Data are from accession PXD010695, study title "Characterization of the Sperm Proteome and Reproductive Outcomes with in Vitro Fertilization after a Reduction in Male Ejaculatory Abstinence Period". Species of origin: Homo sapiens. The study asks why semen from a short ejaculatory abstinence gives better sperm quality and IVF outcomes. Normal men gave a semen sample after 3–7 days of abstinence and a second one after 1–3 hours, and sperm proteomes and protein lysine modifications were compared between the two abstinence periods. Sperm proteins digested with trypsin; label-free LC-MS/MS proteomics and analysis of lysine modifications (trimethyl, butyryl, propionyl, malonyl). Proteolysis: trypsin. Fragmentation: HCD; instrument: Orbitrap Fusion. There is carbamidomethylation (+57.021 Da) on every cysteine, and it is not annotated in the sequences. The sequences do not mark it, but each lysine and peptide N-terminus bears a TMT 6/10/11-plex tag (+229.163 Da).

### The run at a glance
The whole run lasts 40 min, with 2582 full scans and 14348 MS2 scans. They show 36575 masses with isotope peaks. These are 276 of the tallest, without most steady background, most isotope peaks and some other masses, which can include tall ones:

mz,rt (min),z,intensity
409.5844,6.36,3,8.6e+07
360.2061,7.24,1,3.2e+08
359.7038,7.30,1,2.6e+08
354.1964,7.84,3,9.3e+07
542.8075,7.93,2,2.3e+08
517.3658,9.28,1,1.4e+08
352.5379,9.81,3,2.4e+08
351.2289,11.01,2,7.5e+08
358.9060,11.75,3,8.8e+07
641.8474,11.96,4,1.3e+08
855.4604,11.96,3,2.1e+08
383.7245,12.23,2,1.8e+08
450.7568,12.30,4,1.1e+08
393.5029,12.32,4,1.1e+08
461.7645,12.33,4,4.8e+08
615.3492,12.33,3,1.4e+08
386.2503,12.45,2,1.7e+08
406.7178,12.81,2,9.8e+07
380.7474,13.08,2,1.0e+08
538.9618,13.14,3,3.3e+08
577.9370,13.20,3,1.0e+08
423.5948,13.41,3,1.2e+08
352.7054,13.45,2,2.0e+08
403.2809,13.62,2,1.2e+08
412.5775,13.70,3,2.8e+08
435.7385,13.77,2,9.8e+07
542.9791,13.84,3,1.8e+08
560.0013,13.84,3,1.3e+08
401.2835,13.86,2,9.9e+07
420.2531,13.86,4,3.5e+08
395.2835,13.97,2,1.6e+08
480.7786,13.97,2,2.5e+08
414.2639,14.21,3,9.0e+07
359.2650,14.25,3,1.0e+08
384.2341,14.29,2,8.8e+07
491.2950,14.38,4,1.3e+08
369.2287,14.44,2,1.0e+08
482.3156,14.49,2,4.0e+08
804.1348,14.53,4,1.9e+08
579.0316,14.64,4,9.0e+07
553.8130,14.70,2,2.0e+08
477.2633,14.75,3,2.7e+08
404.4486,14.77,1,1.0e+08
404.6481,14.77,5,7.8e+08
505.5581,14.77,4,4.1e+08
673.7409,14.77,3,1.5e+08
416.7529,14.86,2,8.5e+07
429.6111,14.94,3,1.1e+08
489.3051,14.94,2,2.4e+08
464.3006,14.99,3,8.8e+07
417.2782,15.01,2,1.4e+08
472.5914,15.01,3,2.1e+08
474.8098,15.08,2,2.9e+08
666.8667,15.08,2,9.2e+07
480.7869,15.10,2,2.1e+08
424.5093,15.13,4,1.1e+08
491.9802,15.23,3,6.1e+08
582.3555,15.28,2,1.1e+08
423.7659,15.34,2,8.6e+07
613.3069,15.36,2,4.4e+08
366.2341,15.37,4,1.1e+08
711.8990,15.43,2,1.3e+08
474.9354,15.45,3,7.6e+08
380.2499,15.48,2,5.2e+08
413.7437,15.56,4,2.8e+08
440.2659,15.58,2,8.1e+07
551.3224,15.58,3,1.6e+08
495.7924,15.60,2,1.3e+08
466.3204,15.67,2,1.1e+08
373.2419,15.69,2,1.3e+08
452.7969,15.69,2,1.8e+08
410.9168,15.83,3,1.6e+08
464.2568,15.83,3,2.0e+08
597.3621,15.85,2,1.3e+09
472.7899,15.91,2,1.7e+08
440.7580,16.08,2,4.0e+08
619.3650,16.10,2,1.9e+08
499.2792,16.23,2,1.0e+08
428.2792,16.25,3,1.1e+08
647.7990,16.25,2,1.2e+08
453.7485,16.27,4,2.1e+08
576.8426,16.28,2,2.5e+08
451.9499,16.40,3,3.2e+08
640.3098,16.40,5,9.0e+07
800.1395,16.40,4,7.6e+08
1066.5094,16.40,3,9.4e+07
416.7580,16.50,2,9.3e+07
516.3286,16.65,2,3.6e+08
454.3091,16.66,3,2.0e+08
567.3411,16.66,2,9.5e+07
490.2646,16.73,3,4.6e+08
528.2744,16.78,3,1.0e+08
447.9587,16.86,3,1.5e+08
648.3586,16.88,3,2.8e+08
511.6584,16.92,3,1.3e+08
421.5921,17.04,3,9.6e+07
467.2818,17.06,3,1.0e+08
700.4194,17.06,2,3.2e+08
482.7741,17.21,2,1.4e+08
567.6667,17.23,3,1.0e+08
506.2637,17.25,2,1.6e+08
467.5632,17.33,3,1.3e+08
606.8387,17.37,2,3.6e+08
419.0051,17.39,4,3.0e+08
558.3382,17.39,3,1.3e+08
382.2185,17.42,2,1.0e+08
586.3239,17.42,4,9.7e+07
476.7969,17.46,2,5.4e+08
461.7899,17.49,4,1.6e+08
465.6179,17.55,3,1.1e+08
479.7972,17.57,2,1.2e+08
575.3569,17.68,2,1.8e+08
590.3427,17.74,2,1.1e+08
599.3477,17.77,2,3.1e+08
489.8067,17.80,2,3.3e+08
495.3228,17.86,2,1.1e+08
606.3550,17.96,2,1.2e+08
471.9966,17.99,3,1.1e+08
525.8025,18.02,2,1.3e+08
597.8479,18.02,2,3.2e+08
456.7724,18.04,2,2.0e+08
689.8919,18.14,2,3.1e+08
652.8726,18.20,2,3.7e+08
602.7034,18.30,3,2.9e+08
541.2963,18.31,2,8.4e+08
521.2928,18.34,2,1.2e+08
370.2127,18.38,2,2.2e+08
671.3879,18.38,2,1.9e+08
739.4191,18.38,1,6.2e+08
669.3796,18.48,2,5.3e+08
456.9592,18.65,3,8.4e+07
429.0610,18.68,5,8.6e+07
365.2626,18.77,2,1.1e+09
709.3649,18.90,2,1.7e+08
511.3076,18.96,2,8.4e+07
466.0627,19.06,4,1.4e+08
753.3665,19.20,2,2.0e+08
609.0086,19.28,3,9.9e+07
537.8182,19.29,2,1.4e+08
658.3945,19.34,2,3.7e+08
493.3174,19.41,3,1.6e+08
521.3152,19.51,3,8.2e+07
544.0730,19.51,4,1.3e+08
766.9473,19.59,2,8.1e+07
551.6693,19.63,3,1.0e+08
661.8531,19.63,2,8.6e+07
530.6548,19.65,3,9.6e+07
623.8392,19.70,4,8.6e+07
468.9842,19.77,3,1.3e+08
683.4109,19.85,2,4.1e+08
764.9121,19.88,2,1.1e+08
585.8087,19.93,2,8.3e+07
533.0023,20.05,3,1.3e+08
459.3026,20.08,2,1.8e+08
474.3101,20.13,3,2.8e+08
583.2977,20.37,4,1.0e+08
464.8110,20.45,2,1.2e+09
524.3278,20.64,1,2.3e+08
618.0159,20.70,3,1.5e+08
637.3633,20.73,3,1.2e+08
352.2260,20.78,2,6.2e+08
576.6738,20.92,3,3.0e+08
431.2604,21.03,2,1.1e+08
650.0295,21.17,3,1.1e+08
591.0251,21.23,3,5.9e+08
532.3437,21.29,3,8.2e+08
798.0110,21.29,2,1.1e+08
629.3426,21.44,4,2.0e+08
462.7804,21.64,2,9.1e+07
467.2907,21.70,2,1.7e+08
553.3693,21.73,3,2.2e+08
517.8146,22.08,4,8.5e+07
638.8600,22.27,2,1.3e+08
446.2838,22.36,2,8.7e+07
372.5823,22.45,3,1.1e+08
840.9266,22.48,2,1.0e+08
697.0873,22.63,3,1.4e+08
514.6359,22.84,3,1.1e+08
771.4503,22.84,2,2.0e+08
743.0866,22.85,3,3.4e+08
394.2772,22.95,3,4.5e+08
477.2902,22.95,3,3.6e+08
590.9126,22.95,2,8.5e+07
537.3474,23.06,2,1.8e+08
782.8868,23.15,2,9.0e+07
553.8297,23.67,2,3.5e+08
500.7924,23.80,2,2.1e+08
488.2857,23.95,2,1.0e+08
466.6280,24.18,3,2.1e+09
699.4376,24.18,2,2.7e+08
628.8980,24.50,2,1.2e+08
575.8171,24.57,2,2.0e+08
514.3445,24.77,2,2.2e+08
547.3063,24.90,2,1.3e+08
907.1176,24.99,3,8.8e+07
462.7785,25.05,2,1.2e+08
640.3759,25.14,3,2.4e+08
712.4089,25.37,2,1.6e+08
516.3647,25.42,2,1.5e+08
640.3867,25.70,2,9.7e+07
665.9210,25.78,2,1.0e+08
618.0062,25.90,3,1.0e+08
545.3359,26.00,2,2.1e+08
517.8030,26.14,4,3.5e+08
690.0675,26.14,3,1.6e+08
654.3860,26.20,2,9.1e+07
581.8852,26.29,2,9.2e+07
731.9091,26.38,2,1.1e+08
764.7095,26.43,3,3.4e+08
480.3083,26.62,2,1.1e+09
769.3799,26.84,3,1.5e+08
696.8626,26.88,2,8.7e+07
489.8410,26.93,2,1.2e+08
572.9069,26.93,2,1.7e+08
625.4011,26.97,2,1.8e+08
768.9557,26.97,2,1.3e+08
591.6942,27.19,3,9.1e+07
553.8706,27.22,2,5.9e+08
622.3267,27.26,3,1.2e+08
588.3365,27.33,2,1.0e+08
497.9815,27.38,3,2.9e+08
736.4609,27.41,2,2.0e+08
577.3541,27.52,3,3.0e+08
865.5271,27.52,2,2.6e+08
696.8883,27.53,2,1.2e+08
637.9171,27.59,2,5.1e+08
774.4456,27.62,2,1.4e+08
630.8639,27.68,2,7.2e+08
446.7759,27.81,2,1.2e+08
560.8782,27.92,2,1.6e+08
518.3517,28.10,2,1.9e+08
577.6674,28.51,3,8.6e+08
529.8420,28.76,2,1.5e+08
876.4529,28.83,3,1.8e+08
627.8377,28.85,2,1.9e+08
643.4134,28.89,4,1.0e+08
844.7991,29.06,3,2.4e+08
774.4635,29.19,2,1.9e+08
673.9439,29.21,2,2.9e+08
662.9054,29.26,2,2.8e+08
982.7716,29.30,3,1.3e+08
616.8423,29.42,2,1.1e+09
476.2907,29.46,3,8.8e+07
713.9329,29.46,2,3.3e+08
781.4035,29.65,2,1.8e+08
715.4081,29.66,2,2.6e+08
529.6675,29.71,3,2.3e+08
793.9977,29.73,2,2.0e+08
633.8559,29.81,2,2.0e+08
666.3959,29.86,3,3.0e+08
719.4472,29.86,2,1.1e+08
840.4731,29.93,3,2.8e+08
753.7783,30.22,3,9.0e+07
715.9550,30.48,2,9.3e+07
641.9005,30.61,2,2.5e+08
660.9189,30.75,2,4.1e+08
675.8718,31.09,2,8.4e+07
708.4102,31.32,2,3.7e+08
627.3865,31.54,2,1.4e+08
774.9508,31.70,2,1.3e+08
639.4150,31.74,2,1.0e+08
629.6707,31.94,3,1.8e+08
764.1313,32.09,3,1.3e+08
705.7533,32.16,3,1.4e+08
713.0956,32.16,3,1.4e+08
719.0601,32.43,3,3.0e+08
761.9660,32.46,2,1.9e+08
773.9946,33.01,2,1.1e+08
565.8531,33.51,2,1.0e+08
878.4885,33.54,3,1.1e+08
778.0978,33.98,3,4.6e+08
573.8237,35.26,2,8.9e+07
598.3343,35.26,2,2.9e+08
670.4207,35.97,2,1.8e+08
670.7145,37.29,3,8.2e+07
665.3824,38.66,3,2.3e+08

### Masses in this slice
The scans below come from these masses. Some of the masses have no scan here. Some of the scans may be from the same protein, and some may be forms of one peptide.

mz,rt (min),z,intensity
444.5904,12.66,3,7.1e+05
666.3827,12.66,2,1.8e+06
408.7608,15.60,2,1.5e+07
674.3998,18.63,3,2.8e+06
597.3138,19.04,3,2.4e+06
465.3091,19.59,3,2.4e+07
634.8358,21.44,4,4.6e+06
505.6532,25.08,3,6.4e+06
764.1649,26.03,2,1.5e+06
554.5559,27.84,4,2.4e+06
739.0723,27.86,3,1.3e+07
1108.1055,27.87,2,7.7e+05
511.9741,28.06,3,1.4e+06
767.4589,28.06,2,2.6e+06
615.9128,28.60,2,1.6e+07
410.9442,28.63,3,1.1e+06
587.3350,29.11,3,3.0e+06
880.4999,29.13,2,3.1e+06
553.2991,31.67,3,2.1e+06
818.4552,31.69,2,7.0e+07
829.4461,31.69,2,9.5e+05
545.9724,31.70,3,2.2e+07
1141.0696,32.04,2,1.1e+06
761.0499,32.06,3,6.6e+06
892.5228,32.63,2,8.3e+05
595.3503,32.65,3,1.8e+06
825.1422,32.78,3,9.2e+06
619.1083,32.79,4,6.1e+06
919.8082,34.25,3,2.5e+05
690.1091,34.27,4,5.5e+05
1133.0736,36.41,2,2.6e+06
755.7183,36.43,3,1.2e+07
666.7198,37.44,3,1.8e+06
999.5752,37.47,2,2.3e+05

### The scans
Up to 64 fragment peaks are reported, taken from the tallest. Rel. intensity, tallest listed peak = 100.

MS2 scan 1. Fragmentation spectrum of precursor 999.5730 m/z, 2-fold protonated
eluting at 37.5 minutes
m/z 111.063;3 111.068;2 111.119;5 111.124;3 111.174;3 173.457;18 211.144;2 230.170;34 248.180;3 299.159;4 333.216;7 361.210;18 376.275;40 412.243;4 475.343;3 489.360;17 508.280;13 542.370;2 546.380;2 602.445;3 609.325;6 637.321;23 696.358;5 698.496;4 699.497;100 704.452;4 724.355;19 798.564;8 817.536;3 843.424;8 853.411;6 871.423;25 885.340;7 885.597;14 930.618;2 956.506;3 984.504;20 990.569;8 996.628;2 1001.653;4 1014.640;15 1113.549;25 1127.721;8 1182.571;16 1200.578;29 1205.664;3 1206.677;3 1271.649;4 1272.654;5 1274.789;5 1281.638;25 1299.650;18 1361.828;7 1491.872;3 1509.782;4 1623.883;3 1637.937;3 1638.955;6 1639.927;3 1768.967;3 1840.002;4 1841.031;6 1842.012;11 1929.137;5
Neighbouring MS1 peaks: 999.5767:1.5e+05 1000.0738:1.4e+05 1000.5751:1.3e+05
Possible sequences: {"MFESFIESVPLLK": 0.99}
From: cAMP-dependent protein kinase type II-alpha regulatory subunit (PRKAR2A, P13861)
Fragment ions: 211.144 -> internal-PL, 230.170 -> intact tag, 333.216 -> a1, 361.210 -> b1, 376.275 -> y1, 489.360 -> y2, 508.280 -> b2, 602.445 -> y3, 609.325 -> a3, 637.321 -> b3, 696.358 -> a4, 699.497 -> y4, 724.355 -> b4, 798.564 -> y5, 843.424 -> a5, 853.411 -> b5-H2O, 871.423 -> b5, 885.597 -> y6, 956.506 -> a6, 984.504 -> b6, 990.569 -> precursor-H2O^2, 996.628 -> y7-H2O, 1014.640 -> y7, 1113.549 -> b7, 1127.721 -> y8, 1182.571 -> b8-H2O, 1200.578 -> b8, 1271.649 -> a9, 1272.654 -> a9 M+1, 1274.789 -> y9, 1281.638 -> b9-H2O, 1299.650 -> b9, 1361.828 -> y10, 1509.782 -> b11, 1637.937 -> y12

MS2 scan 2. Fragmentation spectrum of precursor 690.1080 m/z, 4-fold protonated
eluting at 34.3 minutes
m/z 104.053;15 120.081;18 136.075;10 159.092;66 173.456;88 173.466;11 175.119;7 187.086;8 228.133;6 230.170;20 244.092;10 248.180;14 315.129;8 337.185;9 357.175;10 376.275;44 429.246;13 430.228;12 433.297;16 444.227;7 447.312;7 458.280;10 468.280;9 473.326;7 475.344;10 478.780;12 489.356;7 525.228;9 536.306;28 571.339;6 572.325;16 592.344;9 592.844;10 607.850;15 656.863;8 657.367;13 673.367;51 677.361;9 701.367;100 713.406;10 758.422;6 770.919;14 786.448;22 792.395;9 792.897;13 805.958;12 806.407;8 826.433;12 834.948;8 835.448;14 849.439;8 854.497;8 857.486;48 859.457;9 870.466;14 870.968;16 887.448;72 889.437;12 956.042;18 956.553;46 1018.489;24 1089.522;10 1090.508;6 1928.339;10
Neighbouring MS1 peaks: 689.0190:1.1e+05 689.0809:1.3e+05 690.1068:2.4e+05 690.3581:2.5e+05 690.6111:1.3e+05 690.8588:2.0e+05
Possible sequences: {"EVNEWMAQDLENIVAIHCK": 0.99}
From: Putative tyrosine-protein phosphatase TPTE (TPTE, P56180) (or a close relative)
Fragment ions: 104.053 -> imm M, 159.092 -> imm W, 228.133 -> internal-NI, 230.170 -> intact tag, 244.092 -> internal-NE, 315.129 -> internal-AQD, 337.185 -> y3^2, 357.175 -> internal-QDL, 376.275 -> y1, 429.246 -> y5^2, 458.280 -> b2, 478.780 -> y6^2, 536.306 -> y2, 572.325 -> b3, 592.344 -> y8^2, 592.844 -> y8^2 M+1, 656.863 -> y9^2, 657.367 -> y9^2 M+1, 673.367 -> y3, 701.367 -> b4, 713.406 -> y10^2, 770.919 -> y11^2, 786.448 -> y4, 826.433 -> y12-NH3^2, 834.948 -> y12^2, 835.448 -> y12^2 M+1, 857.486 -> y5, 870.466 -> y13^2, 870.968 -> y13^2 M+1, 887.448 -> b5, 956.553 -> y6, 1018.489 -> b6, 1089.522 -> b7

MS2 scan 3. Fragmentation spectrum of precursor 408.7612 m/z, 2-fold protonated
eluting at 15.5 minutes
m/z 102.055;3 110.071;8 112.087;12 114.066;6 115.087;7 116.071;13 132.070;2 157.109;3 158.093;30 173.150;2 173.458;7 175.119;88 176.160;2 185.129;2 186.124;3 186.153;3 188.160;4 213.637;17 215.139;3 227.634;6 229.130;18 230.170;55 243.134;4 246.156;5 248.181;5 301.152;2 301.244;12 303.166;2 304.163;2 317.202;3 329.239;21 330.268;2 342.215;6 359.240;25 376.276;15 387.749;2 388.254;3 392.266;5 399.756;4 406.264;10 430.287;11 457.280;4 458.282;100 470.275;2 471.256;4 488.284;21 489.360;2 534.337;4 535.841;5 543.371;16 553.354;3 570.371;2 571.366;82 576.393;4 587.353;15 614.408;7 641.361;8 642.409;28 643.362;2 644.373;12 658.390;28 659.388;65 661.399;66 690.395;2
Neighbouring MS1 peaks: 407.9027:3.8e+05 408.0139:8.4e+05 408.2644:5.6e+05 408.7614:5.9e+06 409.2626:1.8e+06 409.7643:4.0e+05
Possible sequences: unknown

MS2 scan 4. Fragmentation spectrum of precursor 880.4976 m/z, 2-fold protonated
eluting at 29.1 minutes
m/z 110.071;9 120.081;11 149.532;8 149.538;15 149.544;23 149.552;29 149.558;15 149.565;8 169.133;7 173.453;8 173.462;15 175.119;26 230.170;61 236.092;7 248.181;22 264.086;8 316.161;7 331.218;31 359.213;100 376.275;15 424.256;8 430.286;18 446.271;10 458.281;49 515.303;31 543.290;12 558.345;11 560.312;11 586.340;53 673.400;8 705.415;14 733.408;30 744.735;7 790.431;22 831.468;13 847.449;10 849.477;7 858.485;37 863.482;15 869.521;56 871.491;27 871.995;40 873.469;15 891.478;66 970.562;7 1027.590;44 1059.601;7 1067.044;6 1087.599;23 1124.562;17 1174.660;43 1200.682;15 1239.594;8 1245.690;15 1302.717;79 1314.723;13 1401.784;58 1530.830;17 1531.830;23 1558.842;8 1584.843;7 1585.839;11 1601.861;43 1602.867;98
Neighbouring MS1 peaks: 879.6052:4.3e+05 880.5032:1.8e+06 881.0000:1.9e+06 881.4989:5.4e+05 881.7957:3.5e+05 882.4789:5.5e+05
Possible sequences: {"EVGAFGTPVINLGTR": 0.99}
From: Bifunctional UDP-N-acetylglucosamine 2-epimerase/N-acetylmannosamine kinase (GNE, Q9Y223)
Fragment ions: 120.081 -> imm F, 175.119 -> y1, 230.170 -> intact tag, 316.161 -> y3-NH3, 331.218 -> a1, 359.213 -> b1, 424.256 -> internal-PVIN, 430.286 -> a2, 446.271 -> y4, 458.281 -> b2, 515.303 -> b3, 543.290 -> y5-NH3, 558.345 -> a4, 560.312 -> y5, 586.340 -> b4, 673.400 -> y6, 705.415 -> a5, 733.408 -> b5, 790.431 -> b6, 863.482 -> a7, 869.521 -> y8, 871.491 -> precursor-H2O^2, 871.995 -> precursor-H2O^2 M+1, 873.469 -> b7-H2O, 891.478 -> b7, 970.562 -> y9, 1027.590 -> y10, 1059.601 -> a9, 1087.599 -> b9, 1174.660 -> y11, 1200.682 -> b10, 1245.690 -> y12, 1302.717 -> y13, 1314.723 -> b11, 1401.784 -> y14

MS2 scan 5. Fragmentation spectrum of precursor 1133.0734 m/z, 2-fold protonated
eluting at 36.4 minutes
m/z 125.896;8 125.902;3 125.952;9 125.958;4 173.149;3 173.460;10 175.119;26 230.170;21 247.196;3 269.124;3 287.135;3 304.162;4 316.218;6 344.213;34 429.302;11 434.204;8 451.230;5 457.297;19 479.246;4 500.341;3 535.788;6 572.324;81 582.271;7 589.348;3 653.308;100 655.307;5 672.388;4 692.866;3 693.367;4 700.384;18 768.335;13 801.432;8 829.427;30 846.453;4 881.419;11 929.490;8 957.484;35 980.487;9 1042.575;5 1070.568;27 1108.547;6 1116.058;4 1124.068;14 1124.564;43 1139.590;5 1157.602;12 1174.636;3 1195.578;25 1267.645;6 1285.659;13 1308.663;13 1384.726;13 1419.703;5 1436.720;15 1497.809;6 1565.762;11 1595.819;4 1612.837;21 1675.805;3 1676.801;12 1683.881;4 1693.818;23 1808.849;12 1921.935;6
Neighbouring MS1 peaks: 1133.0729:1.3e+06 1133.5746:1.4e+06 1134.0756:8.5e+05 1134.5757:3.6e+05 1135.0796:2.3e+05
Possible sequences: {"NLDQEQLSQVLDAMFER": 0.99}
From: cAMP-dependent protein kinase type II-alpha regulatory subunit (PRKAR2A, P13861)
Fragment ions: 175.119 -> y1, 230.170 -> intact tag, 287.135 -> y2-NH3, 304.162 -> y2, 316.218 -> a1, 344.213 -> b1, 429.302 -> a2, 434.204 -> y3-NH3, 451.230 -> y3, 457.297 -> b2, 572.324 -> b3, 582.271 -> y4, 653.308 -> y5, 672.388 -> a4, 700.384 -> b4, 768.335 -> y6, 801.432 -> a5, 829.427 -> b5, 881.419 -> y7, 929.490 -> a6, 957.484 -> b6, 980.487 -> y8, 1042.575 -> a7, 1070.568 -> b7, 1108.547 -> y9, 1124.068 -> precursor-H2O^2, 1124.564 -> precursor-NH3^2, 1139.590 -> b8-H2O, 1157.602 -> b8, 1195.578 -> y10, 1267.645 -> b9-H2O, 1285.659 -> b9, 1308.663 -> y11, 1384.726 -> b10, 1419.703 -> y12-NH3, 1436.720 -> y12, 1497.809 -> b11, 1565.762 -> y13, 1595.819 -> b12-NH3, 1612.837 -> b12, 1675.805 -> y14-H2O, 1676.801 -> y14-NH3, 1683.881 -> b13, 1693.818 -> y14, 1808.849 -> y15, 1921.935 -> y16

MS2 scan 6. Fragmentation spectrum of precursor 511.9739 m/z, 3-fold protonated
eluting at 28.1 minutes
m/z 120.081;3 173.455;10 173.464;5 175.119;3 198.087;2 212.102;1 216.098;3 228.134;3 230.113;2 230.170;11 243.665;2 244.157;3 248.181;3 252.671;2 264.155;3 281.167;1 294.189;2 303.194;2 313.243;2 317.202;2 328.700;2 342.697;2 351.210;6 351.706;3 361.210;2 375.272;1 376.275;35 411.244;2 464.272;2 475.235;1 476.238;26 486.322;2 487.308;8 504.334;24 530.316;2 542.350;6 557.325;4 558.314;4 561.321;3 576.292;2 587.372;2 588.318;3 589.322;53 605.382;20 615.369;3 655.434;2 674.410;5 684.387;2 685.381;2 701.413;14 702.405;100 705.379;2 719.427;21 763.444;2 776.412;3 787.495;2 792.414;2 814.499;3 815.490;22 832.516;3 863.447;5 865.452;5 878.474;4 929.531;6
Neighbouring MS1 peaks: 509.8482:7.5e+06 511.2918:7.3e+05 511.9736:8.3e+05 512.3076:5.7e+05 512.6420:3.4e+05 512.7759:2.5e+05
Possible sequences: {"MDILINTQK": 0.99}
From: Testis-expressed protein 35 (TEX35, Q5T0J7)
Fragment ions: 198.087 -> internal-NT-H2O, 212.102 -> internal-TQ-H2O, 216.098 -> internal-NT, 228.134 -> internal-IN, 230.113 -> internal-TQ, 230.170 -> intact tag, 244.157 -> y2-NH3^2, 252.671 -> y2^2, 294.189 -> y3-H2O^2, 303.194 -> y3^2, 351.210 -> y4-H2O^2, 351.706 -> y4-NH3^2, 361.210 -> b1, 376.275 -> y1, 476.238 -> b2, 486.322 -> y2-H2O, 487.308 -> y2-NH3, 504.334 -> y2, 561.321 -> a3, 587.372 -> y3-H2O, 589.322 -> b3, 605.382 -> y3, 674.410 -> a4, 701.413 -> y4-H2O, 702.405 -> b4, 719.427 -> y4, 787.495 -> a5, 814.499 -> y5-H2O, 815.490 -> b5, 832.516 -> y5, 929.531 -> b6

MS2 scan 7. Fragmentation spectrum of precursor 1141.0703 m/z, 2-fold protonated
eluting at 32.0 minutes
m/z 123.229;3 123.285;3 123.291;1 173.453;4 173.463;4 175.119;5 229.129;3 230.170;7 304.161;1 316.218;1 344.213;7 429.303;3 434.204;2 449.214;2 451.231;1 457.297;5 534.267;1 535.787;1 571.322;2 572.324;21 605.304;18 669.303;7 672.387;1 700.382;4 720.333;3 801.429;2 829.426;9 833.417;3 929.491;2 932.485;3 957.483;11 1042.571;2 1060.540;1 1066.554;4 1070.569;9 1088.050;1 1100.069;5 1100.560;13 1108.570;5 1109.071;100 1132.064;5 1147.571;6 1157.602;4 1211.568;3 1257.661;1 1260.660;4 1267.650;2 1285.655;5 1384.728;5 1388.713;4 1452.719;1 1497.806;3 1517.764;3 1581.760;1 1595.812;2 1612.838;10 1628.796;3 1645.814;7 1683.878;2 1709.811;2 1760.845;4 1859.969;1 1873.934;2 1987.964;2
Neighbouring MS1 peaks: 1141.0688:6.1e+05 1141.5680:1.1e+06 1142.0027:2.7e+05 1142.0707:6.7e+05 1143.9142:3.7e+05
Compared with scan 5, this peptide measures about 15.99 Da heavier. Shared peaks include that scan's b9, b10, b11, b12, b13, y1, y2 and y3. Shifted by that mass: scan 5's y5 to 669.303, y10 to 1211.568, y12 to 1452.719, y13 to 1581.760, y14 to 1709.811.
Possible sequences: {"NLDQEQLSQVLDAM[Oxidation]FER": 0.99}
From: cAMP-dependent protein kinase type II-alpha regulatory subunit (PRKAR2A, P13861)
Fragment ions: 175.119 -> y1, 230.170 -> intact tag, 304.161 -> y2, 316.218 -> a1, 344.213 -> b1, 429.303 -> a2, 434.204 -> y3-NH3, 451.231 -> y3, 457.297 -> b2, 534.267 -> y4-CH4SO, 572.324 -> b3, 605.304 -> y5-CH4SO, 669.303 -> y5, 672.387 -> a4, 700.382 -> b4, 720.333 -> y6-CH4SO, 801.429 -> a5, 829.426 -> b5, 833.417 -> y7-CH4SO, 929.491 -> a6, 932.485 -> y8-CH4SO, 957.483 -> b6, 1042.571 -> a7, 1060.540 -> y9-CH4SO, 1070.569 -> b7, 1109.071 -> precursor-CH4SO^2, 1132.064 -> precursor-H2O^2, 1147.571 -> y10-CH4SO, 1157.602 -> b8, 1211.568 -> y10, 1257.661 -> a9, 1260.660 -> y11-CH4SO, 1267.650 -> b9-H2O, 1285.655 -> b9, 1384.728 -> b10, 1388.713 -> y12-CH4SO, 1452.719 -> y12, 1497.806 -> b11, 1517.764 -> y13-CH4SO, 1581.760 -> y13, 1595.812 -> b12-NH3, 1612.838 -> b12, 1645.814 -> y14-CH4SO, 1683.878 -> b13, 1709.811 -> y14, 1760.845 -> y15-CH4SO, 1873.934 -> y16-CH4SO

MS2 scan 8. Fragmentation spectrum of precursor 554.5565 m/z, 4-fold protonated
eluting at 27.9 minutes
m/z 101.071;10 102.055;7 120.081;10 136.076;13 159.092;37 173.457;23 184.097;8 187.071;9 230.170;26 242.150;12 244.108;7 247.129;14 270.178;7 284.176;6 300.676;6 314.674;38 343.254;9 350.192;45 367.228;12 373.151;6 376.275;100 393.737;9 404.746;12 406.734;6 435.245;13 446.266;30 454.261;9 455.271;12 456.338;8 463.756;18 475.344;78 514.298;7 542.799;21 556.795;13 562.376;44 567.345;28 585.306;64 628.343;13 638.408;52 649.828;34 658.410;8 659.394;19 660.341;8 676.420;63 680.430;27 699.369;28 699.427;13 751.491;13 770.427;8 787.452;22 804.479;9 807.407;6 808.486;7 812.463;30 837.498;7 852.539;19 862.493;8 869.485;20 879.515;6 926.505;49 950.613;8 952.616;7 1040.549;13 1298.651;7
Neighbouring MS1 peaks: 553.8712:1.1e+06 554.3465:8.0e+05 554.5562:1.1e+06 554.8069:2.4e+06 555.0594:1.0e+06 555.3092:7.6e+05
Possible sequences: {"HFNALGGWGELQNSVK": 0.99}
From: Leukotriene A-4 hydrolase (LTA4H, P09960)
Fragment ions: 101.071 -> imm Q, 102.055 -> imm E, 120.081 -> imm F, 159.092 -> imm W, 187.071 -> internal-GE, 230.170 -> intact tag, 242.150 -> internal-LQ, 244.108 -> internal-GW, 314.674 -> b3^2, 350.192 -> b4^2, 367.228 -> b1, 373.151 -> internal-WGE, 376.275 -> y1, 393.737 -> y5-H2O^2, 406.734 -> b5^2, 435.245 -> b6^2, 463.756 -> b7^2, 475.344 -> y2, 514.298 -> b2, 556.795 -> b8^2, 562.376 -> y3, 585.306 -> b9^2, 628.343 -> b3, 649.828 -> b10^2, 658.410 -> y4-H2O, 659.394 -> y4-NH3, 676.420 -> y4, 787.452 -> y5-NH3, 804.479 -> y5, 812.463 -> b5, 869.485 -> b6, 926.505 -> b7, 1298.651 -> b10

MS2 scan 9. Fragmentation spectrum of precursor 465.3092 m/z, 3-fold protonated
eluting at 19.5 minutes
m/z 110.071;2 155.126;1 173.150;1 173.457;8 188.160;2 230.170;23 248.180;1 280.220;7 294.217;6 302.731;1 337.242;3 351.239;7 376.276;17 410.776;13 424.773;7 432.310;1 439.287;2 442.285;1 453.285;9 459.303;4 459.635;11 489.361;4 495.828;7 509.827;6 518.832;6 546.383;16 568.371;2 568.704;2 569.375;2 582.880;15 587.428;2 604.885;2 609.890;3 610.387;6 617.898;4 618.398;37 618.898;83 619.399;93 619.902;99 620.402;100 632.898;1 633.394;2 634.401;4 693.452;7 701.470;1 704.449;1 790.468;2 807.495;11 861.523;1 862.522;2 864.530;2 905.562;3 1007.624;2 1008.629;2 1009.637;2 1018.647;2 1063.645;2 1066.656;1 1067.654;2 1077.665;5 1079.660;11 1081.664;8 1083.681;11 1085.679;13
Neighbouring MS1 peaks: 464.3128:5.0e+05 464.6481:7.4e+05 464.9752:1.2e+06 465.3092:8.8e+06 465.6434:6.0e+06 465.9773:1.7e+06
Possible sequences: {"KGGIGFK": 0.40}
From: Serine/threonine-protein kinase LMTK1 (AATK, Q6ZMQ8), if the peptide is right
Fragment ions: 230.170 -> intact tag, 294.217 -> b1^2, 351.239 -> b3^2, 376.276 -> y1, 459.303 -> precursor-H2O^3, 459.635 -> precursor-NH3^3, 509.827 -> b6^2, 587.428 -> b1, 693.452 -> y4, 701.470 -> b3, 790.468 -> y6-NH3, 807.495 -> y6, 1018.647 -> b6

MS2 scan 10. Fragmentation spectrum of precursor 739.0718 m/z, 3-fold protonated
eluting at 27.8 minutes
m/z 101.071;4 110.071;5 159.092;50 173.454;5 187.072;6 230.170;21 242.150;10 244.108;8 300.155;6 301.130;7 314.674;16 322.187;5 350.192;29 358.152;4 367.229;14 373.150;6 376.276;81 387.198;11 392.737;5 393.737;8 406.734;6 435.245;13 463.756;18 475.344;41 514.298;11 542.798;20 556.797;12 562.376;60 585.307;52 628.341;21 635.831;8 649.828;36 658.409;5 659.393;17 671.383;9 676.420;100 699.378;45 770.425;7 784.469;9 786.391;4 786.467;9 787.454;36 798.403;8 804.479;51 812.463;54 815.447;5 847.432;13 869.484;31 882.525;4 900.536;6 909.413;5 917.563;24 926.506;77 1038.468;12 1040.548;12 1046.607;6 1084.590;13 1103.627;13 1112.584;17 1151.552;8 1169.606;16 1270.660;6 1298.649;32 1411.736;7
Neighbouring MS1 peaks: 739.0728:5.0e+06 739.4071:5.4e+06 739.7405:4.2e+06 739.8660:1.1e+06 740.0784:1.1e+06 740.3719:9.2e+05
Same neutral mass as scan 8, in a different charge state and at about the same time. Recurring here: that scan's b9^2, b10, b10^2, y1, y2, y3, y4 and y5.
Possible sequences: {"HFNALGGWGELQNSVK": 0.99}
From: Leukotriene A-4 hydrolase (LTA4H, P09960)
Fragment ions: 101.071 -> imm Q, 110.071 -> imm H, 159.092 -> imm W, 187.072 -> internal-GE, 230.170 -> intact tag, 242.150 -> internal-LQ, 244.108 -> internal-GW, 300.155 -> internal-GEL, 301.130 -> internal-GGW, 314.674 -> b3^2, 350.192 -> b4^2, 358.152 -> internal-GGWG, 367.229 -> b1, 373.150 -> internal-WGE, 376.276 -> y1, 393.737 -> y5-H2O^2, 406.734 -> b5^2, 435.245 -> b6^2, 463.756 -> b7^2, 475.344 -> y2, 514.298 -> b2, 556.797 -> b8^2, 562.376 -> y3, 585.307 -> b9^2, 628.341 -> b3, 649.828 -> b10^2, 658.409 -> y4-H2O, 659.393 -> y4-NH3, 671.383 -> a4, 676.420 -> y4, 699.378 -> b4, 784.469 -> a5, 786.467 -> y5-H2O, 787.454 -> y5-NH3, 804.479 -> y5, 812.463 -> b5, 869.484 -> b6, 900.536 -> y6-NH3, 917.563 -> y6, 926.506 -> b7, 1046.607 -> y7, 1084.590 -> a8, 1103.627 -> y8, 1112.584 -> b8, 1169.606 -> b9, 1270.660 -> a10, 1298.649 -> b10, 1411.736 -> b11

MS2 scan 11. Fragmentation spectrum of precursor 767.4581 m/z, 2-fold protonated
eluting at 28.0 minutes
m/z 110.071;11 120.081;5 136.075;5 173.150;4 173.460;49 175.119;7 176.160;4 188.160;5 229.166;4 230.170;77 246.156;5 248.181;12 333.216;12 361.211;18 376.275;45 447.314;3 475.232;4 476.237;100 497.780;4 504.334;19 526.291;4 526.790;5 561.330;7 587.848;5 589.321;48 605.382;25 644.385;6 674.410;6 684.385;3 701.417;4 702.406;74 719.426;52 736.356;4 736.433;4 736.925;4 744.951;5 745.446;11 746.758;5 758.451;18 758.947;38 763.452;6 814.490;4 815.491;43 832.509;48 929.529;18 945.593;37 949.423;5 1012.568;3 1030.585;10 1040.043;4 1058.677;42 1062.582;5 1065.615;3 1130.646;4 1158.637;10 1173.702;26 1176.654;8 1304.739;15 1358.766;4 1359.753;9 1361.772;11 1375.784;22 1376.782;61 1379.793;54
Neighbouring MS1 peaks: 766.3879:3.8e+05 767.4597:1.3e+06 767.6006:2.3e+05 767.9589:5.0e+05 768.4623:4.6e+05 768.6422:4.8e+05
Same neutral mass as scan 6, at another charge and at about the same time. Recurring here: that scan's b4, b5, b6, y1, y2, y3, y4 and y5.
Possible sequences: {"MDILINTQK": 0.99}
From: Testis-expressed protein 35 (TEX35, Q5T0J7)
Fragment ions: 230.170 -> intact tag, 333.216 -> a1, 361.211 -> b1, 376.275 -> y1, 476.237 -> b2, 504.334 -> y2, 561.330 -> a3, 589.321 -> b3, 605.382 -> y3, 674.410 -> a4, 701.417 -> y4-H2O, 702.406 -> b4, 719.426 -> y4, 758.451 -> precursor-H2O^2, 758.947 -> precursor-NH3^2, 815.491 -> b5, 832.509 -> y5, 929.529 -> b6, 945.593 -> y6, 1012.568 -> b7-H2O, 1030.585 -> b7, 1058.677 -> y7, 1130.646 -> a8, 1158.637 -> b8, 1173.702 -> y8

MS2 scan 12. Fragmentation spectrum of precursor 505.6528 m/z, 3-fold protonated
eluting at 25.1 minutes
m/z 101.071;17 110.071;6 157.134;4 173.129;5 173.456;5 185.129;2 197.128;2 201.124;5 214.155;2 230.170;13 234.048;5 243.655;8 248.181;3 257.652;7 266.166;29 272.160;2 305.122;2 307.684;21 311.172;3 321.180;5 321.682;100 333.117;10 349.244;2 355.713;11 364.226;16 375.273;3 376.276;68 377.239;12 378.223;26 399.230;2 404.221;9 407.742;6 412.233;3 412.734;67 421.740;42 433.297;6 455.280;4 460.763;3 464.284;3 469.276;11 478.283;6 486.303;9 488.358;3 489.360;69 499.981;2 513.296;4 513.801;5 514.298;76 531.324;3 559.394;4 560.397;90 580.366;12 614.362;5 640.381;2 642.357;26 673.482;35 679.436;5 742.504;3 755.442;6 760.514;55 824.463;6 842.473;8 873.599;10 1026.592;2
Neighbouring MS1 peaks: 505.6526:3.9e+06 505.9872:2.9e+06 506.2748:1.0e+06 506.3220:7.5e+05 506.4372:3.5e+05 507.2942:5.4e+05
Possible sequences: {"FHQLSLAIK": 0.99}
From: Testis-specific serine/threonine-protein kinase 1 (TSSK1B, Q9BXA7)
Fragment ions: 101.071 -> imm Q, 110.071 -> imm H, 157.134 -> internal-LA-CO, 173.129 -> internal-LS-CO, 185.129 -> internal-LA, 201.124 -> internal-LS, 230.170 -> intact tag, 257.652 -> b2^2, 272.160 -> internal-SLA, 321.682 -> b3^2, 349.244 -> a1, 376.276 -> y1, 377.239 -> b1, 378.223 -> b4^2, 412.734 -> b5-H2O^2, 421.740 -> b5^2, 469.276 -> b6-H2O^2, 478.283 -> b6^2, 486.303 -> a2, 489.360 -> y2, 499.981 -> precursor-NH3^3, 513.801 -> b7^2, 514.298 -> b2, 560.397 -> y3, 614.362 -> a3, 642.357 -> b3, 673.482 -> y4, 742.504 -> y5-H2O, 755.442 -> b4, 760.514 -> y5, 824.463 -> b5-H2O, 842.473 -> b5, 873.599 -> y6, 1026.592 -> b7

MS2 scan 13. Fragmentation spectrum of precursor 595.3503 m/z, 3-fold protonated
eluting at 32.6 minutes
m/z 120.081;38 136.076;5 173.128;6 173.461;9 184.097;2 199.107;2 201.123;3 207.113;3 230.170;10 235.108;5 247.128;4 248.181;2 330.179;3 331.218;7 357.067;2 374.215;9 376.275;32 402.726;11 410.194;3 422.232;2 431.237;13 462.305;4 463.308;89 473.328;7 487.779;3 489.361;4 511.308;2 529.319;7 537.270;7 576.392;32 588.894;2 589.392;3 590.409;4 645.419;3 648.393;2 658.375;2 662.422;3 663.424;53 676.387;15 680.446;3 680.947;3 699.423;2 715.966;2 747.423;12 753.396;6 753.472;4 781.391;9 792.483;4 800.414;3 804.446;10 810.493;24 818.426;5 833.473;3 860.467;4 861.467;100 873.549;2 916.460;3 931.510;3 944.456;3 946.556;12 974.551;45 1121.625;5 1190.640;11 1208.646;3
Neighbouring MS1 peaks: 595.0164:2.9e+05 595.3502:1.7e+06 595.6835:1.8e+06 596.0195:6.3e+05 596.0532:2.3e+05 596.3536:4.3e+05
Possible sequences: {"TPTFAGGLFSISK": 0.99}
From: Polypeptide N-acetylgalactosaminyltransferase 3 (GALNT3, Q14435)
Fragment ions: 120.081 -> imm F, 173.128 -> internal-SI-CO, 199.107 -> internal-PT, 201.123 -> internal-SI, 207.113 -> internal-FS-CO, 230.170 -> intact tag, 235.108 -> internal-FS, 331.218 -> b1, 376.275 -> y1, 463.308 -> y2, 511.308 -> b3-H2O, 529.319 -> b3, 576.392 -> y3, 645.419 -> y4-H2O, 648.393 -> a4, 658.375 -> b4-H2O, 663.424 -> y4, 676.387 -> b4, 747.423 -> b5, 792.483 -> y5-H2O, 804.446 -> b6, 810.493 -> y5, 833.473 -> a7, 861.467 -> b7, 946.556 -> a8, 974.551 -> b8, 1121.625 -> b9, 1190.640 -> b10-H2O, 1208.646 -> b10
Likely also present: EGPFGTLVYTIK, 3+, precursor 595.02. Ions: 489.361 -> y2, 590.409 -> y3, 753.472 -> y4, 818.426 -> b6, 931.510 -> b7

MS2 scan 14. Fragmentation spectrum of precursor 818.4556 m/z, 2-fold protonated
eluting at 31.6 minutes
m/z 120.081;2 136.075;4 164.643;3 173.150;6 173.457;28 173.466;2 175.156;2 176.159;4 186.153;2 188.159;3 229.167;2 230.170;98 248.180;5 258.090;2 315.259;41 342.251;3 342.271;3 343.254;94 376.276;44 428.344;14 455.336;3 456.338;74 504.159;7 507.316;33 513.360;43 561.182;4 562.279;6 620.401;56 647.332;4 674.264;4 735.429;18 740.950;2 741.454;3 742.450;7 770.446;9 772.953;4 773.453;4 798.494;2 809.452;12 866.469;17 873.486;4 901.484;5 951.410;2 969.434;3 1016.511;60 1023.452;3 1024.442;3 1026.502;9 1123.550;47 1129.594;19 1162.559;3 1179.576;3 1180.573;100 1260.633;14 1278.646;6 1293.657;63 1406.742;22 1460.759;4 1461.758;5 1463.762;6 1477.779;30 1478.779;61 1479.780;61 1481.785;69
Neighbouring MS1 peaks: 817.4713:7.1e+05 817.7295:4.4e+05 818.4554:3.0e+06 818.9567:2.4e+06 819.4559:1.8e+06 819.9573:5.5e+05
Possible sequences: {"LLGPCMDIMK": 0.99}
From: cAMP-dependent protein kinase type II-alpha regulatory subunit (PRKAR2A, P13861)
Fragment ions: 230.170 -> intact tag, 258.090 -> internal-PC, 315.259 -> a1, 343.254 -> b1, 376.276 -> y1, 428.344 -> a2, 456.338 -> b2, 504.159 -> internal-PCMD, 507.316 -> y2, 513.360 -> b3, 562.279 -> y7^2, 620.401 -> y3, 647.332 -> y9^2, 735.429 -> y4, 742.450 -> a5, 770.446 -> b5, 809.452 -> precursor-H2O^2, 866.469 -> y5, 873.486 -> a6, 901.484 -> b6, 1016.511 -> b7, 1026.502 -> y6, 1123.550 -> y7, 1129.594 -> b8, 1162.559 -> y8-H2O, 1180.573 -> y8, 1260.633 -> b9, 1293.657 -> y9

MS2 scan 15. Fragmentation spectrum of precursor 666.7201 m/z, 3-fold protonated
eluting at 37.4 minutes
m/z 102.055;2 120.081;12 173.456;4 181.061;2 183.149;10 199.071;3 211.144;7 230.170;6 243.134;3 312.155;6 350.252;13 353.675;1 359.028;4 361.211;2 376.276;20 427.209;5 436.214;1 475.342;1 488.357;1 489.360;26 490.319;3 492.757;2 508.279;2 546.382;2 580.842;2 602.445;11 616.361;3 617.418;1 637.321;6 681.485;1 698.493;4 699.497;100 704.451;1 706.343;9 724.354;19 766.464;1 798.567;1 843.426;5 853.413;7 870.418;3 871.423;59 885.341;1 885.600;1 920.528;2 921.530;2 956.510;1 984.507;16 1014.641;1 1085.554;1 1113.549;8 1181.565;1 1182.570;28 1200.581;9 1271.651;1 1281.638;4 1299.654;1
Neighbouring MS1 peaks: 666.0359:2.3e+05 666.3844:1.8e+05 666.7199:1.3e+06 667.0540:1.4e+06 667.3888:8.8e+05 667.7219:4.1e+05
The same neutral mass as scan 1, in a different charge state and at about the same time. Shared peaks include that scan's b9, y1, y2, y3, y4, y5, y6 and y7.
Possible sequences: {"MFESFIESVPLLK": 0.99}
From: cAMP-dependent protein kinase type II-alpha regulatory subunit (PRKAR2A, P13861)
Fragment ions: 102.055 -> imm E, 120.081 -> imm F, 183.149 -> internal-PL-CO, 211.144 -> internal-PL, 230.170 -> intact tag, 243.134 -> internal-IE, 350.252 -> y4^2, 361.211 -> b1, 376.276 -> y1, 489.360 -> y2, 508.279 -> b2, 602.445 -> y3, 637.321 -> b3, 681.485 -> y4-H2O, 699.497 -> y4, 706.343 -> b4-H2O, 724.354 -> b4, 798.567 -> y5, 843.426 -> a5, 853.413 -> b5-H2O, 871.423 -> b5, 885.600 -> y6, 956.510 -> a6, 984.507 -> b6, 1014.641 -> y7, 1085.554 -> a7, 1113.549 -> b7, 1182.570 -> b8-H2O, 1200.581 -> b8, 1271.651 -> a9, 1281.638 -> b9-H2O, 1299.654 -> b9

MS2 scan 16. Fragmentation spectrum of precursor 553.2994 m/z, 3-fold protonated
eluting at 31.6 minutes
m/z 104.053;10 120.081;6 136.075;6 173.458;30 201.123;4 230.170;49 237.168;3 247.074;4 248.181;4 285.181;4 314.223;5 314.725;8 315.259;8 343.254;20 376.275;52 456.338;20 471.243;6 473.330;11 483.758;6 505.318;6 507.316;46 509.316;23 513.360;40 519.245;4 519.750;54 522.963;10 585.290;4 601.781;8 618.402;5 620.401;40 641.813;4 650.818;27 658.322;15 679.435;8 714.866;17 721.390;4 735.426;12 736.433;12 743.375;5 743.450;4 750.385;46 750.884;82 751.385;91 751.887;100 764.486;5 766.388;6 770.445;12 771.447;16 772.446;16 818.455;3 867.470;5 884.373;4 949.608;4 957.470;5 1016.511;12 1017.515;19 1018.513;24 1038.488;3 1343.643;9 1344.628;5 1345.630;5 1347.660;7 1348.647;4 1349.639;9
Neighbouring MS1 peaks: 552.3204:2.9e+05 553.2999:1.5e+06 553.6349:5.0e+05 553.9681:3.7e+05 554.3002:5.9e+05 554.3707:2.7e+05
Against scan 14, this peptide measures about 21.98 Da heavier. The peaks in common include scan 14's b1, b2, b3, b5, y1, y2 and y3. Shifted by that mass, divided by the ion's charge: that scan's b7 to 1038.488, y9^2 to 658.322.
Possible sequences: {"LLGPCMDIMK plus a sodium ion in place of a proton (+21.982 Da), site not determined": 0.90}
From: cAMP-dependent protein kinase type II-alpha regulatory subunit (PRKAR2A, P13861)
Fragment ions: 104.053 -> imm M, 230.170 -> intact tag, 315.259 -> a1, 343.254 -> b1, 376.275 -> y1, 456.338 -> b2, 507.316 -> y2, 513.360 -> b3, 601.781 -> y8^2, 620.401 -> y3, 658.322 -> y9^2, 770.445 -> b5, 1038.488 -> b7

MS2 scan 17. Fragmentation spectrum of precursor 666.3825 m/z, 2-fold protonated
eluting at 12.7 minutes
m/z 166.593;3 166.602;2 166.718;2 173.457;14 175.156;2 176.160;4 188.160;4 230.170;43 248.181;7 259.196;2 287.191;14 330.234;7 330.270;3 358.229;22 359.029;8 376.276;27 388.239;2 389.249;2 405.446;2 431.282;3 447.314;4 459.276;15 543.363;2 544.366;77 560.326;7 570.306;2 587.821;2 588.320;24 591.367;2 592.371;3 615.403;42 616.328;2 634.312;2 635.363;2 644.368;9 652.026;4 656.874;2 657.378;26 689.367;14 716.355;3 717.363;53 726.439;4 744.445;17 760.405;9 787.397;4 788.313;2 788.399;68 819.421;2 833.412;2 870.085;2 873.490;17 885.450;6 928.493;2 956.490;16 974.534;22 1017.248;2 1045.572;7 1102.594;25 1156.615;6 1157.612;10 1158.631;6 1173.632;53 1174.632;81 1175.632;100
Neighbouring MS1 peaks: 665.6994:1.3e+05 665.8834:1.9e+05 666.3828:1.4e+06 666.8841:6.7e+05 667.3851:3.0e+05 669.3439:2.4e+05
Possible sequences: {"GATEEAPAK": 0.99}
From: Putative tyrosine-protein phosphatase TPTE (TPTE, P56180)
Fragment ions: 230.170 -> intact tag, 259.196 -> a1, 287.191 -> b1, 330.234 -> a2, 358.229 -> b2, 376.276 -> y1, 431.282 -> a3, 447.314 -> y2, 459.276 -> b3, 544.366 -> y3, 560.326 -> a4, 570.306 -> b4-H2O, 588.320 -> b4, 615.403 -> y4, 657.378 -> precursor-H2O^2, 689.367 -> a5, 717.363 -> b5, 726.439 -> y5-H2O, 744.445 -> y5, 760.405 -> a6, 788.399 -> b6, 873.490 -> y6, 885.450 -> b7, 928.493 -> a8, 956.490 -> b8, 974.534 -> y7, 1045.572 -> y8

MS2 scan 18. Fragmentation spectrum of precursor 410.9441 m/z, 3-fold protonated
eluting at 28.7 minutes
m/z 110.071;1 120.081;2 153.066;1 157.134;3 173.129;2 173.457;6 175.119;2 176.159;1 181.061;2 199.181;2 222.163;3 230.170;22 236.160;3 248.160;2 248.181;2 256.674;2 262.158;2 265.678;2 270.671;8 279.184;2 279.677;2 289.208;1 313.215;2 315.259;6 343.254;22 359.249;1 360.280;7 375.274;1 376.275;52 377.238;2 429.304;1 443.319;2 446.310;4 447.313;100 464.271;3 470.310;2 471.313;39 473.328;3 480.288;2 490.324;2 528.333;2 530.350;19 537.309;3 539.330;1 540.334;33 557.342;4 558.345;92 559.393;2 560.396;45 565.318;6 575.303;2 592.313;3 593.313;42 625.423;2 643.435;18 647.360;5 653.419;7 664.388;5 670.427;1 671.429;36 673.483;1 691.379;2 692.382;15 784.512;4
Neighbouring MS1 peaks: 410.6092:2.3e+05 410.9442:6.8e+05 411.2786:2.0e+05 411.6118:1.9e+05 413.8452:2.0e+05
Possible sequences: {"LQSLLAK": 0.99}
From: Cytoplasmic dynein 1 light intermediate chain 1 (DYNC1LI1, Q9Y6G9)
Fragment ions: 230.170 -> intact tag, 315.259 -> a1, 343.254 -> b1, 359.249 -> y1-NH3, 376.275 -> y1, 429.304 -> y2-H2O, 443.319 -> a2, 447.313 -> y2, 471.313 -> b2, 530.350 -> a3, 540.334 -> b3-H2O, 558.345 -> b3, 560.396 -> y3, 643.435 -> a4, 653.419 -> b4-H2O, 671.429 -> b4, 673.483 -> y4, 784.512 -> b5

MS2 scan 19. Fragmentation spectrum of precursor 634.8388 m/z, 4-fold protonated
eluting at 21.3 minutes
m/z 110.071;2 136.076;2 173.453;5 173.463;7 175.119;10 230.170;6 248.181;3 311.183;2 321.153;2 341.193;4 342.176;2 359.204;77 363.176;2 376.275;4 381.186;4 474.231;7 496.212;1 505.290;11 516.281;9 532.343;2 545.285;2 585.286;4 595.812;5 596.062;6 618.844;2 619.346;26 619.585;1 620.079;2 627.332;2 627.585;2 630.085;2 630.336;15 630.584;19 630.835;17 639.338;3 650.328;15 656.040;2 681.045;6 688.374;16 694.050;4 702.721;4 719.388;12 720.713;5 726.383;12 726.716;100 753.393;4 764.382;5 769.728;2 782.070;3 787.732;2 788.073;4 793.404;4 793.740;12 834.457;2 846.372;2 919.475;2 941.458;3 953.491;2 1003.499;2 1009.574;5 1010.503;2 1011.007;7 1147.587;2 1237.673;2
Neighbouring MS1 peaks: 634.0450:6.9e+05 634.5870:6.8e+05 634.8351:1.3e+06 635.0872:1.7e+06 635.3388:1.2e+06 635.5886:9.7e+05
Possible sequences: unknown

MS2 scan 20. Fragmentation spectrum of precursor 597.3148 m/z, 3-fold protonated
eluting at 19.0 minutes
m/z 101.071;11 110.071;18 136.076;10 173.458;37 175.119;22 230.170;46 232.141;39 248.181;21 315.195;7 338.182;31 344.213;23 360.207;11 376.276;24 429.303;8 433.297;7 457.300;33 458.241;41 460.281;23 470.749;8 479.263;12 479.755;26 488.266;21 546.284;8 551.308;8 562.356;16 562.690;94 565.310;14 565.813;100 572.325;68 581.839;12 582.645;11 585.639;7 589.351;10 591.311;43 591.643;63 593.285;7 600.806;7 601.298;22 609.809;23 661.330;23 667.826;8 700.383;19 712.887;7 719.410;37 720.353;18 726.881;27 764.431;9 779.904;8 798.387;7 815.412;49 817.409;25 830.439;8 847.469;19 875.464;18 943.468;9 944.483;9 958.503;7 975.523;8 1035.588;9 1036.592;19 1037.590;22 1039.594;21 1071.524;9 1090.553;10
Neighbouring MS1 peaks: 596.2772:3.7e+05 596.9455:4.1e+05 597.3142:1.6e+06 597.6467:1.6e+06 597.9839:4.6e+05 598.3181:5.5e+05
Possible sequences: {"LGERDDTIPPEYR": 0.30}
From: Calpastatin (CAST, P20810), if the peptide is right
Fragment ions: 136.076 -> imm Y, 175.119 -> y1, 230.170 -> intact tag, 338.182 -> y2, 458.241 -> b6^2, 565.310 -> b8^2, 591.311 -> precursor-H2O^3, 591.643 -> precursor-NH3^3, 661.330 -> y5, 726.881 -> b11^2, 875.464 -> y7

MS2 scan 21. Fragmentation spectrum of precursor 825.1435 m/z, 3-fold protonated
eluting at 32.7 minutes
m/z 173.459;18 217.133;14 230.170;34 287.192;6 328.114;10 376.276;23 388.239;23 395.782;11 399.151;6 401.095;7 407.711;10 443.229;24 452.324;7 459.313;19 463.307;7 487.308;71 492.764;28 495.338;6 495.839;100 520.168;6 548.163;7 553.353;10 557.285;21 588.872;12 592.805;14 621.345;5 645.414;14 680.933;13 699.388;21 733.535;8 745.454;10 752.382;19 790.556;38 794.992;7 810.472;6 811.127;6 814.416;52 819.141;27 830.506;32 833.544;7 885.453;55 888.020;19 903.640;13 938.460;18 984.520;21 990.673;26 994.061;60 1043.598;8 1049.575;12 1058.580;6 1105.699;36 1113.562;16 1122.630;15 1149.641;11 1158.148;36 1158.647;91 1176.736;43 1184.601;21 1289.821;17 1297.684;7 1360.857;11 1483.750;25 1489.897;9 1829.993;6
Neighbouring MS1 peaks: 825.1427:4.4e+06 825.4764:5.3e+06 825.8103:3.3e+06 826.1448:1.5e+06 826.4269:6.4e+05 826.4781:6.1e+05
Possible sequences: {"GTVPDDAVEALADSLGKK": 0.99}
From: Calpastatin (CAST, P20810)
Fragment ions: 230.170 -> intact tag, 287.192 -> b1, 328.114 -> internal-PDD, 376.276 -> y1, 388.239 -> b2, 395.782 -> y3^2, 399.151 -> internal-PDDA, 452.324 -> y4^2, 459.313 -> a3, 487.308 -> b3, 495.839 -> y5^2, 553.353 -> y6^2, 588.872 -> y7^2, 645.414 -> y8^2, 680.933 -> y9^2, 699.388 -> b5, 733.535 -> y2, 745.454 -> y10^2, 790.556 -> y3, 794.992 -> y11^2, 814.416 -> b6, 819.141 -> precursor-H2O^3, 830.506 -> y12^2, 885.453 -> b7, 888.020 -> y13^2, 903.640 -> y4, 984.520 -> b8, 990.673 -> y5, 994.061 -> y15^2, 1043.598 -> y16^2, 1049.575 -> b17^2, 1105.699 -> y6, 1113.562 -> b9, 1176.736 -> y7, 1184.601 -> b10, 1289.821 -> y8, 1297.684 -> b11, 1360.857 -> y9, 1483.750 -> b13, 1489.897 -> y10

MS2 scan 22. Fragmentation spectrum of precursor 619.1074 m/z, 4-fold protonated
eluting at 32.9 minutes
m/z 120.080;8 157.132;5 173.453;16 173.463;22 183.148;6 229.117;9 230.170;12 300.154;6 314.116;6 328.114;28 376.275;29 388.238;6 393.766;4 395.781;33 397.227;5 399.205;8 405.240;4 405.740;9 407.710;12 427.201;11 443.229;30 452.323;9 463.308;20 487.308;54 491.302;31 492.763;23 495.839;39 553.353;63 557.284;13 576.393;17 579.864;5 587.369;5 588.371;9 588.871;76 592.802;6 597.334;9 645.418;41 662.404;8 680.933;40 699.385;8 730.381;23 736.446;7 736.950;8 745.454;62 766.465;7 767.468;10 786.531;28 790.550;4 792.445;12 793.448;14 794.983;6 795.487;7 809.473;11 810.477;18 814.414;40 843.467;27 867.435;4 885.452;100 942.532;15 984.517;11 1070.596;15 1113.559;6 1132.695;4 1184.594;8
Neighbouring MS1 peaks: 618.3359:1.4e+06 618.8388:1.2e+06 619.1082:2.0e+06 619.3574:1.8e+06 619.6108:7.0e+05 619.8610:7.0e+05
Same neutral mass as scan 21, in a different charge state and at about the same time. Shared peaks include that scan's y4^2, y5^2, y6^2, y7^2, y8^2, y9^2, y10^2 and y11^2.
Possible sequences: {"GTVPDDAVEALADSLGKK": 0.99}
From: Calpastatin (CAST, P20810)
Fragment ions: 229.117 -> internal-VE, 230.170 -> intact tag, 300.154 -> internal-AVE, 328.114 -> internal-PDD, 376.275 -> y1, 388.238 -> b2, 395.781 -> y3^2, 452.323 -> y4^2, 487.308 -> b3, 495.839 -> y5^2, 553.353 -> y6^2, 579.864 -> y7-H2O^2, 588.871 -> y7^2, 645.418 -> y8^2, 680.933 -> y9^2, 699.385 -> b5, 736.446 -> y10-H2O^2, 736.950 -> y10-H2O^2 M+1, 745.454 -> y10^2, 790.550 -> y3, 794.983 -> y11^2, 795.487 -> y11^2 M+1, 814.414 -> b6, 867.435 -> b7-H2O, 885.452 -> b7, 984.517 -> b8, 1113.559 -> b9, 1184.594 -> b10

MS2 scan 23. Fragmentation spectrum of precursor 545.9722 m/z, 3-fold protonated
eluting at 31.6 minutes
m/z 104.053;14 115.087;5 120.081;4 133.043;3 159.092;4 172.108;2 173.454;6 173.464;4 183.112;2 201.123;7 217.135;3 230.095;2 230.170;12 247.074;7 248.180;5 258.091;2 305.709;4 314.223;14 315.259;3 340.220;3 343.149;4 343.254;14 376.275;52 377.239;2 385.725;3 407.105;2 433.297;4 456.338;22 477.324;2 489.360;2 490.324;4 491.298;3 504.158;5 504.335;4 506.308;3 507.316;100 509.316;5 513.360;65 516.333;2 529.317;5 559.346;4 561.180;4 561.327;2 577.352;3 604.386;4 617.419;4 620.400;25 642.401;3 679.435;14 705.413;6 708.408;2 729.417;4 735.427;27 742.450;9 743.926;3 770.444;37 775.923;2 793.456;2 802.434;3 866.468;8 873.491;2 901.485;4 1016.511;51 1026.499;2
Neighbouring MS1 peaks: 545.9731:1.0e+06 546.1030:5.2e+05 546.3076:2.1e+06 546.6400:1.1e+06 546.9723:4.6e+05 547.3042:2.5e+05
Same neutral mass as scan 14, at another charge and at about the same time. Shared peaks include scan 14's b6, b7, y1, y2, y3, y4, y5 and y6.
Possible sequences: {"LLGPCMDIMK": 0.99}
From: cAMP-dependent protein kinase type II-alpha regulatory subunit (PRKAR2A, P13861)
Fragment ions: 104.053 -> imm M, 133.043 -> imm C(cam), 230.095 -> internal-PC-CO, 230.170 -> intact tag, 247.074 -> internal-MD, 258.091 -> internal-PC, 315.259 -> a1, 343.254 -> b1, 376.275 -> y1, 407.105 -> internal-CMD, 456.338 -> b2, 504.158 -> internal-PCMD, 507.316 -> y2, 513.360 -> b3, 620.400 -> y3, 735.427 -> y4, 742.450 -> a5, 770.444 -> b5, 866.468 -> y5, 873.491 -> a6, 901.485 -> b6, 1016.511 -> b7, 1026.499 -> y6

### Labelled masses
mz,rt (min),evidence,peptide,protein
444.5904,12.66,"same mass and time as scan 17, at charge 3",GATEEAPAK,TPTE
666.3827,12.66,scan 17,GATEEAPAK,TPTE
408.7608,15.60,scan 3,unlabelled,-
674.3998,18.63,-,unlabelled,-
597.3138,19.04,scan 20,LGERDDTIPPEYR (only a guess),"CAST, if the peptide is right"
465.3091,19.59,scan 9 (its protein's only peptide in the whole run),KGGIGFK (only a guess),"AATK, if the peptide is right (rests on one peptide)"
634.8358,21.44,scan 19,unlabelled,-
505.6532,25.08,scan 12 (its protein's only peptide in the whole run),FHQLSLAIK,TSSK1B (rests on one peptide)
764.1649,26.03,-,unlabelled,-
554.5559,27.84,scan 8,HFNALGGWGELQNSVK,LTA4H
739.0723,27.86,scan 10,HFNALGGWGELQNSVK,LTA4H
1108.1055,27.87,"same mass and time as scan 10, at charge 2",HFNALGGWGELQNSVK,LTA4H
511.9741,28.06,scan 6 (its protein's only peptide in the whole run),MDILINTQK,TEX35 (rests on one peptide)
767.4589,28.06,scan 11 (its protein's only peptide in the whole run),MDILINTQK,TEX35 (rests on one peptide)
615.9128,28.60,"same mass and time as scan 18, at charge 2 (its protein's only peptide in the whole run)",LQSLLAK,DYNC1LI1 (rests on one peptide)
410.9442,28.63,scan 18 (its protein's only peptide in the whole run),LQSLLAK,DYNC1LI1 (rests on one peptide)
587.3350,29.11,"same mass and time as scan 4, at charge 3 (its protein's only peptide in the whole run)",EVGAFGTPVINLGTR,GNE (rests on one peptide)
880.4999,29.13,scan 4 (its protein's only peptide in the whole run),EVGAFGTPVINLGTR,GNE (rests on one peptide)
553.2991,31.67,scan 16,"LLGPCMDIMK plus a sodium ion in place of a proton (+21.982 Da), site not determined",PRKAR2A
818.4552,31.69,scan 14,LLGPCMDIMK,PRKAR2A
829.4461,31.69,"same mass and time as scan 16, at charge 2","LLGPCMDIMK plus a sodium ion in place of a proton (+21.982 Da), site not determined",PRKAR2A
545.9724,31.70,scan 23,LLGPCMDIMK,PRKAR2A
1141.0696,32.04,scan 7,NLDQEQLSQVLDAM[Oxidation]FER,PRKAR2A
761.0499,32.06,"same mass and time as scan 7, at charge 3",NLDQEQLSQVLDAM[Oxidation]FER,PRKAR2A
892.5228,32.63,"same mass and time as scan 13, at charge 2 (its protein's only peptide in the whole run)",TPTFAGGLFSISK,GALNT3 (rests on one peptide)
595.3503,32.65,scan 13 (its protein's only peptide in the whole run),TPTFAGGLFSISK,GALNT3 (rests on one peptide)
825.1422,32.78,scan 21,GTVPDDAVEALADSLGKK,CAST
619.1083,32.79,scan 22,GTVPDDAVEALADSLGKK,CAST
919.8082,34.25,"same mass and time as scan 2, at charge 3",EVNEWMAQDLENIVAIHCK,TPTE (or a close relative)
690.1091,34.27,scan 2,EVNEWMAQDLENIVAIHCK,TPTE (or a close relative)
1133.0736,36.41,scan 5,NLDQEQLSQVLDAMFER,PRKAR2A
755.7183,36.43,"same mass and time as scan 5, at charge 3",NLDQEQLSQVLDAMFER,PRKAR2A
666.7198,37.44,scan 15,MFESFIESVPLLK,PRKAR2A
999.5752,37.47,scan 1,MFESFIESVPLLK,PRKAR2A

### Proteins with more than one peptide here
- Scans 1, 5, 7, 14, 15, 16 and 23: 3 peptides of cAMP-dependent protein kinase type II-alpha regulatory subunit (PRKAR2A, P13861). These scans cover residues 142-158, 251-263 and 370-379 of its 404 residues.
- Scans 2 and 17: 2 peptides of Putative tyrosine-protein phosphatase TPTE (TPTE, P56180). These scans cover residues 30-38 and 321-339 of its 551 residues. 1 of the peptides could also come from a close relative.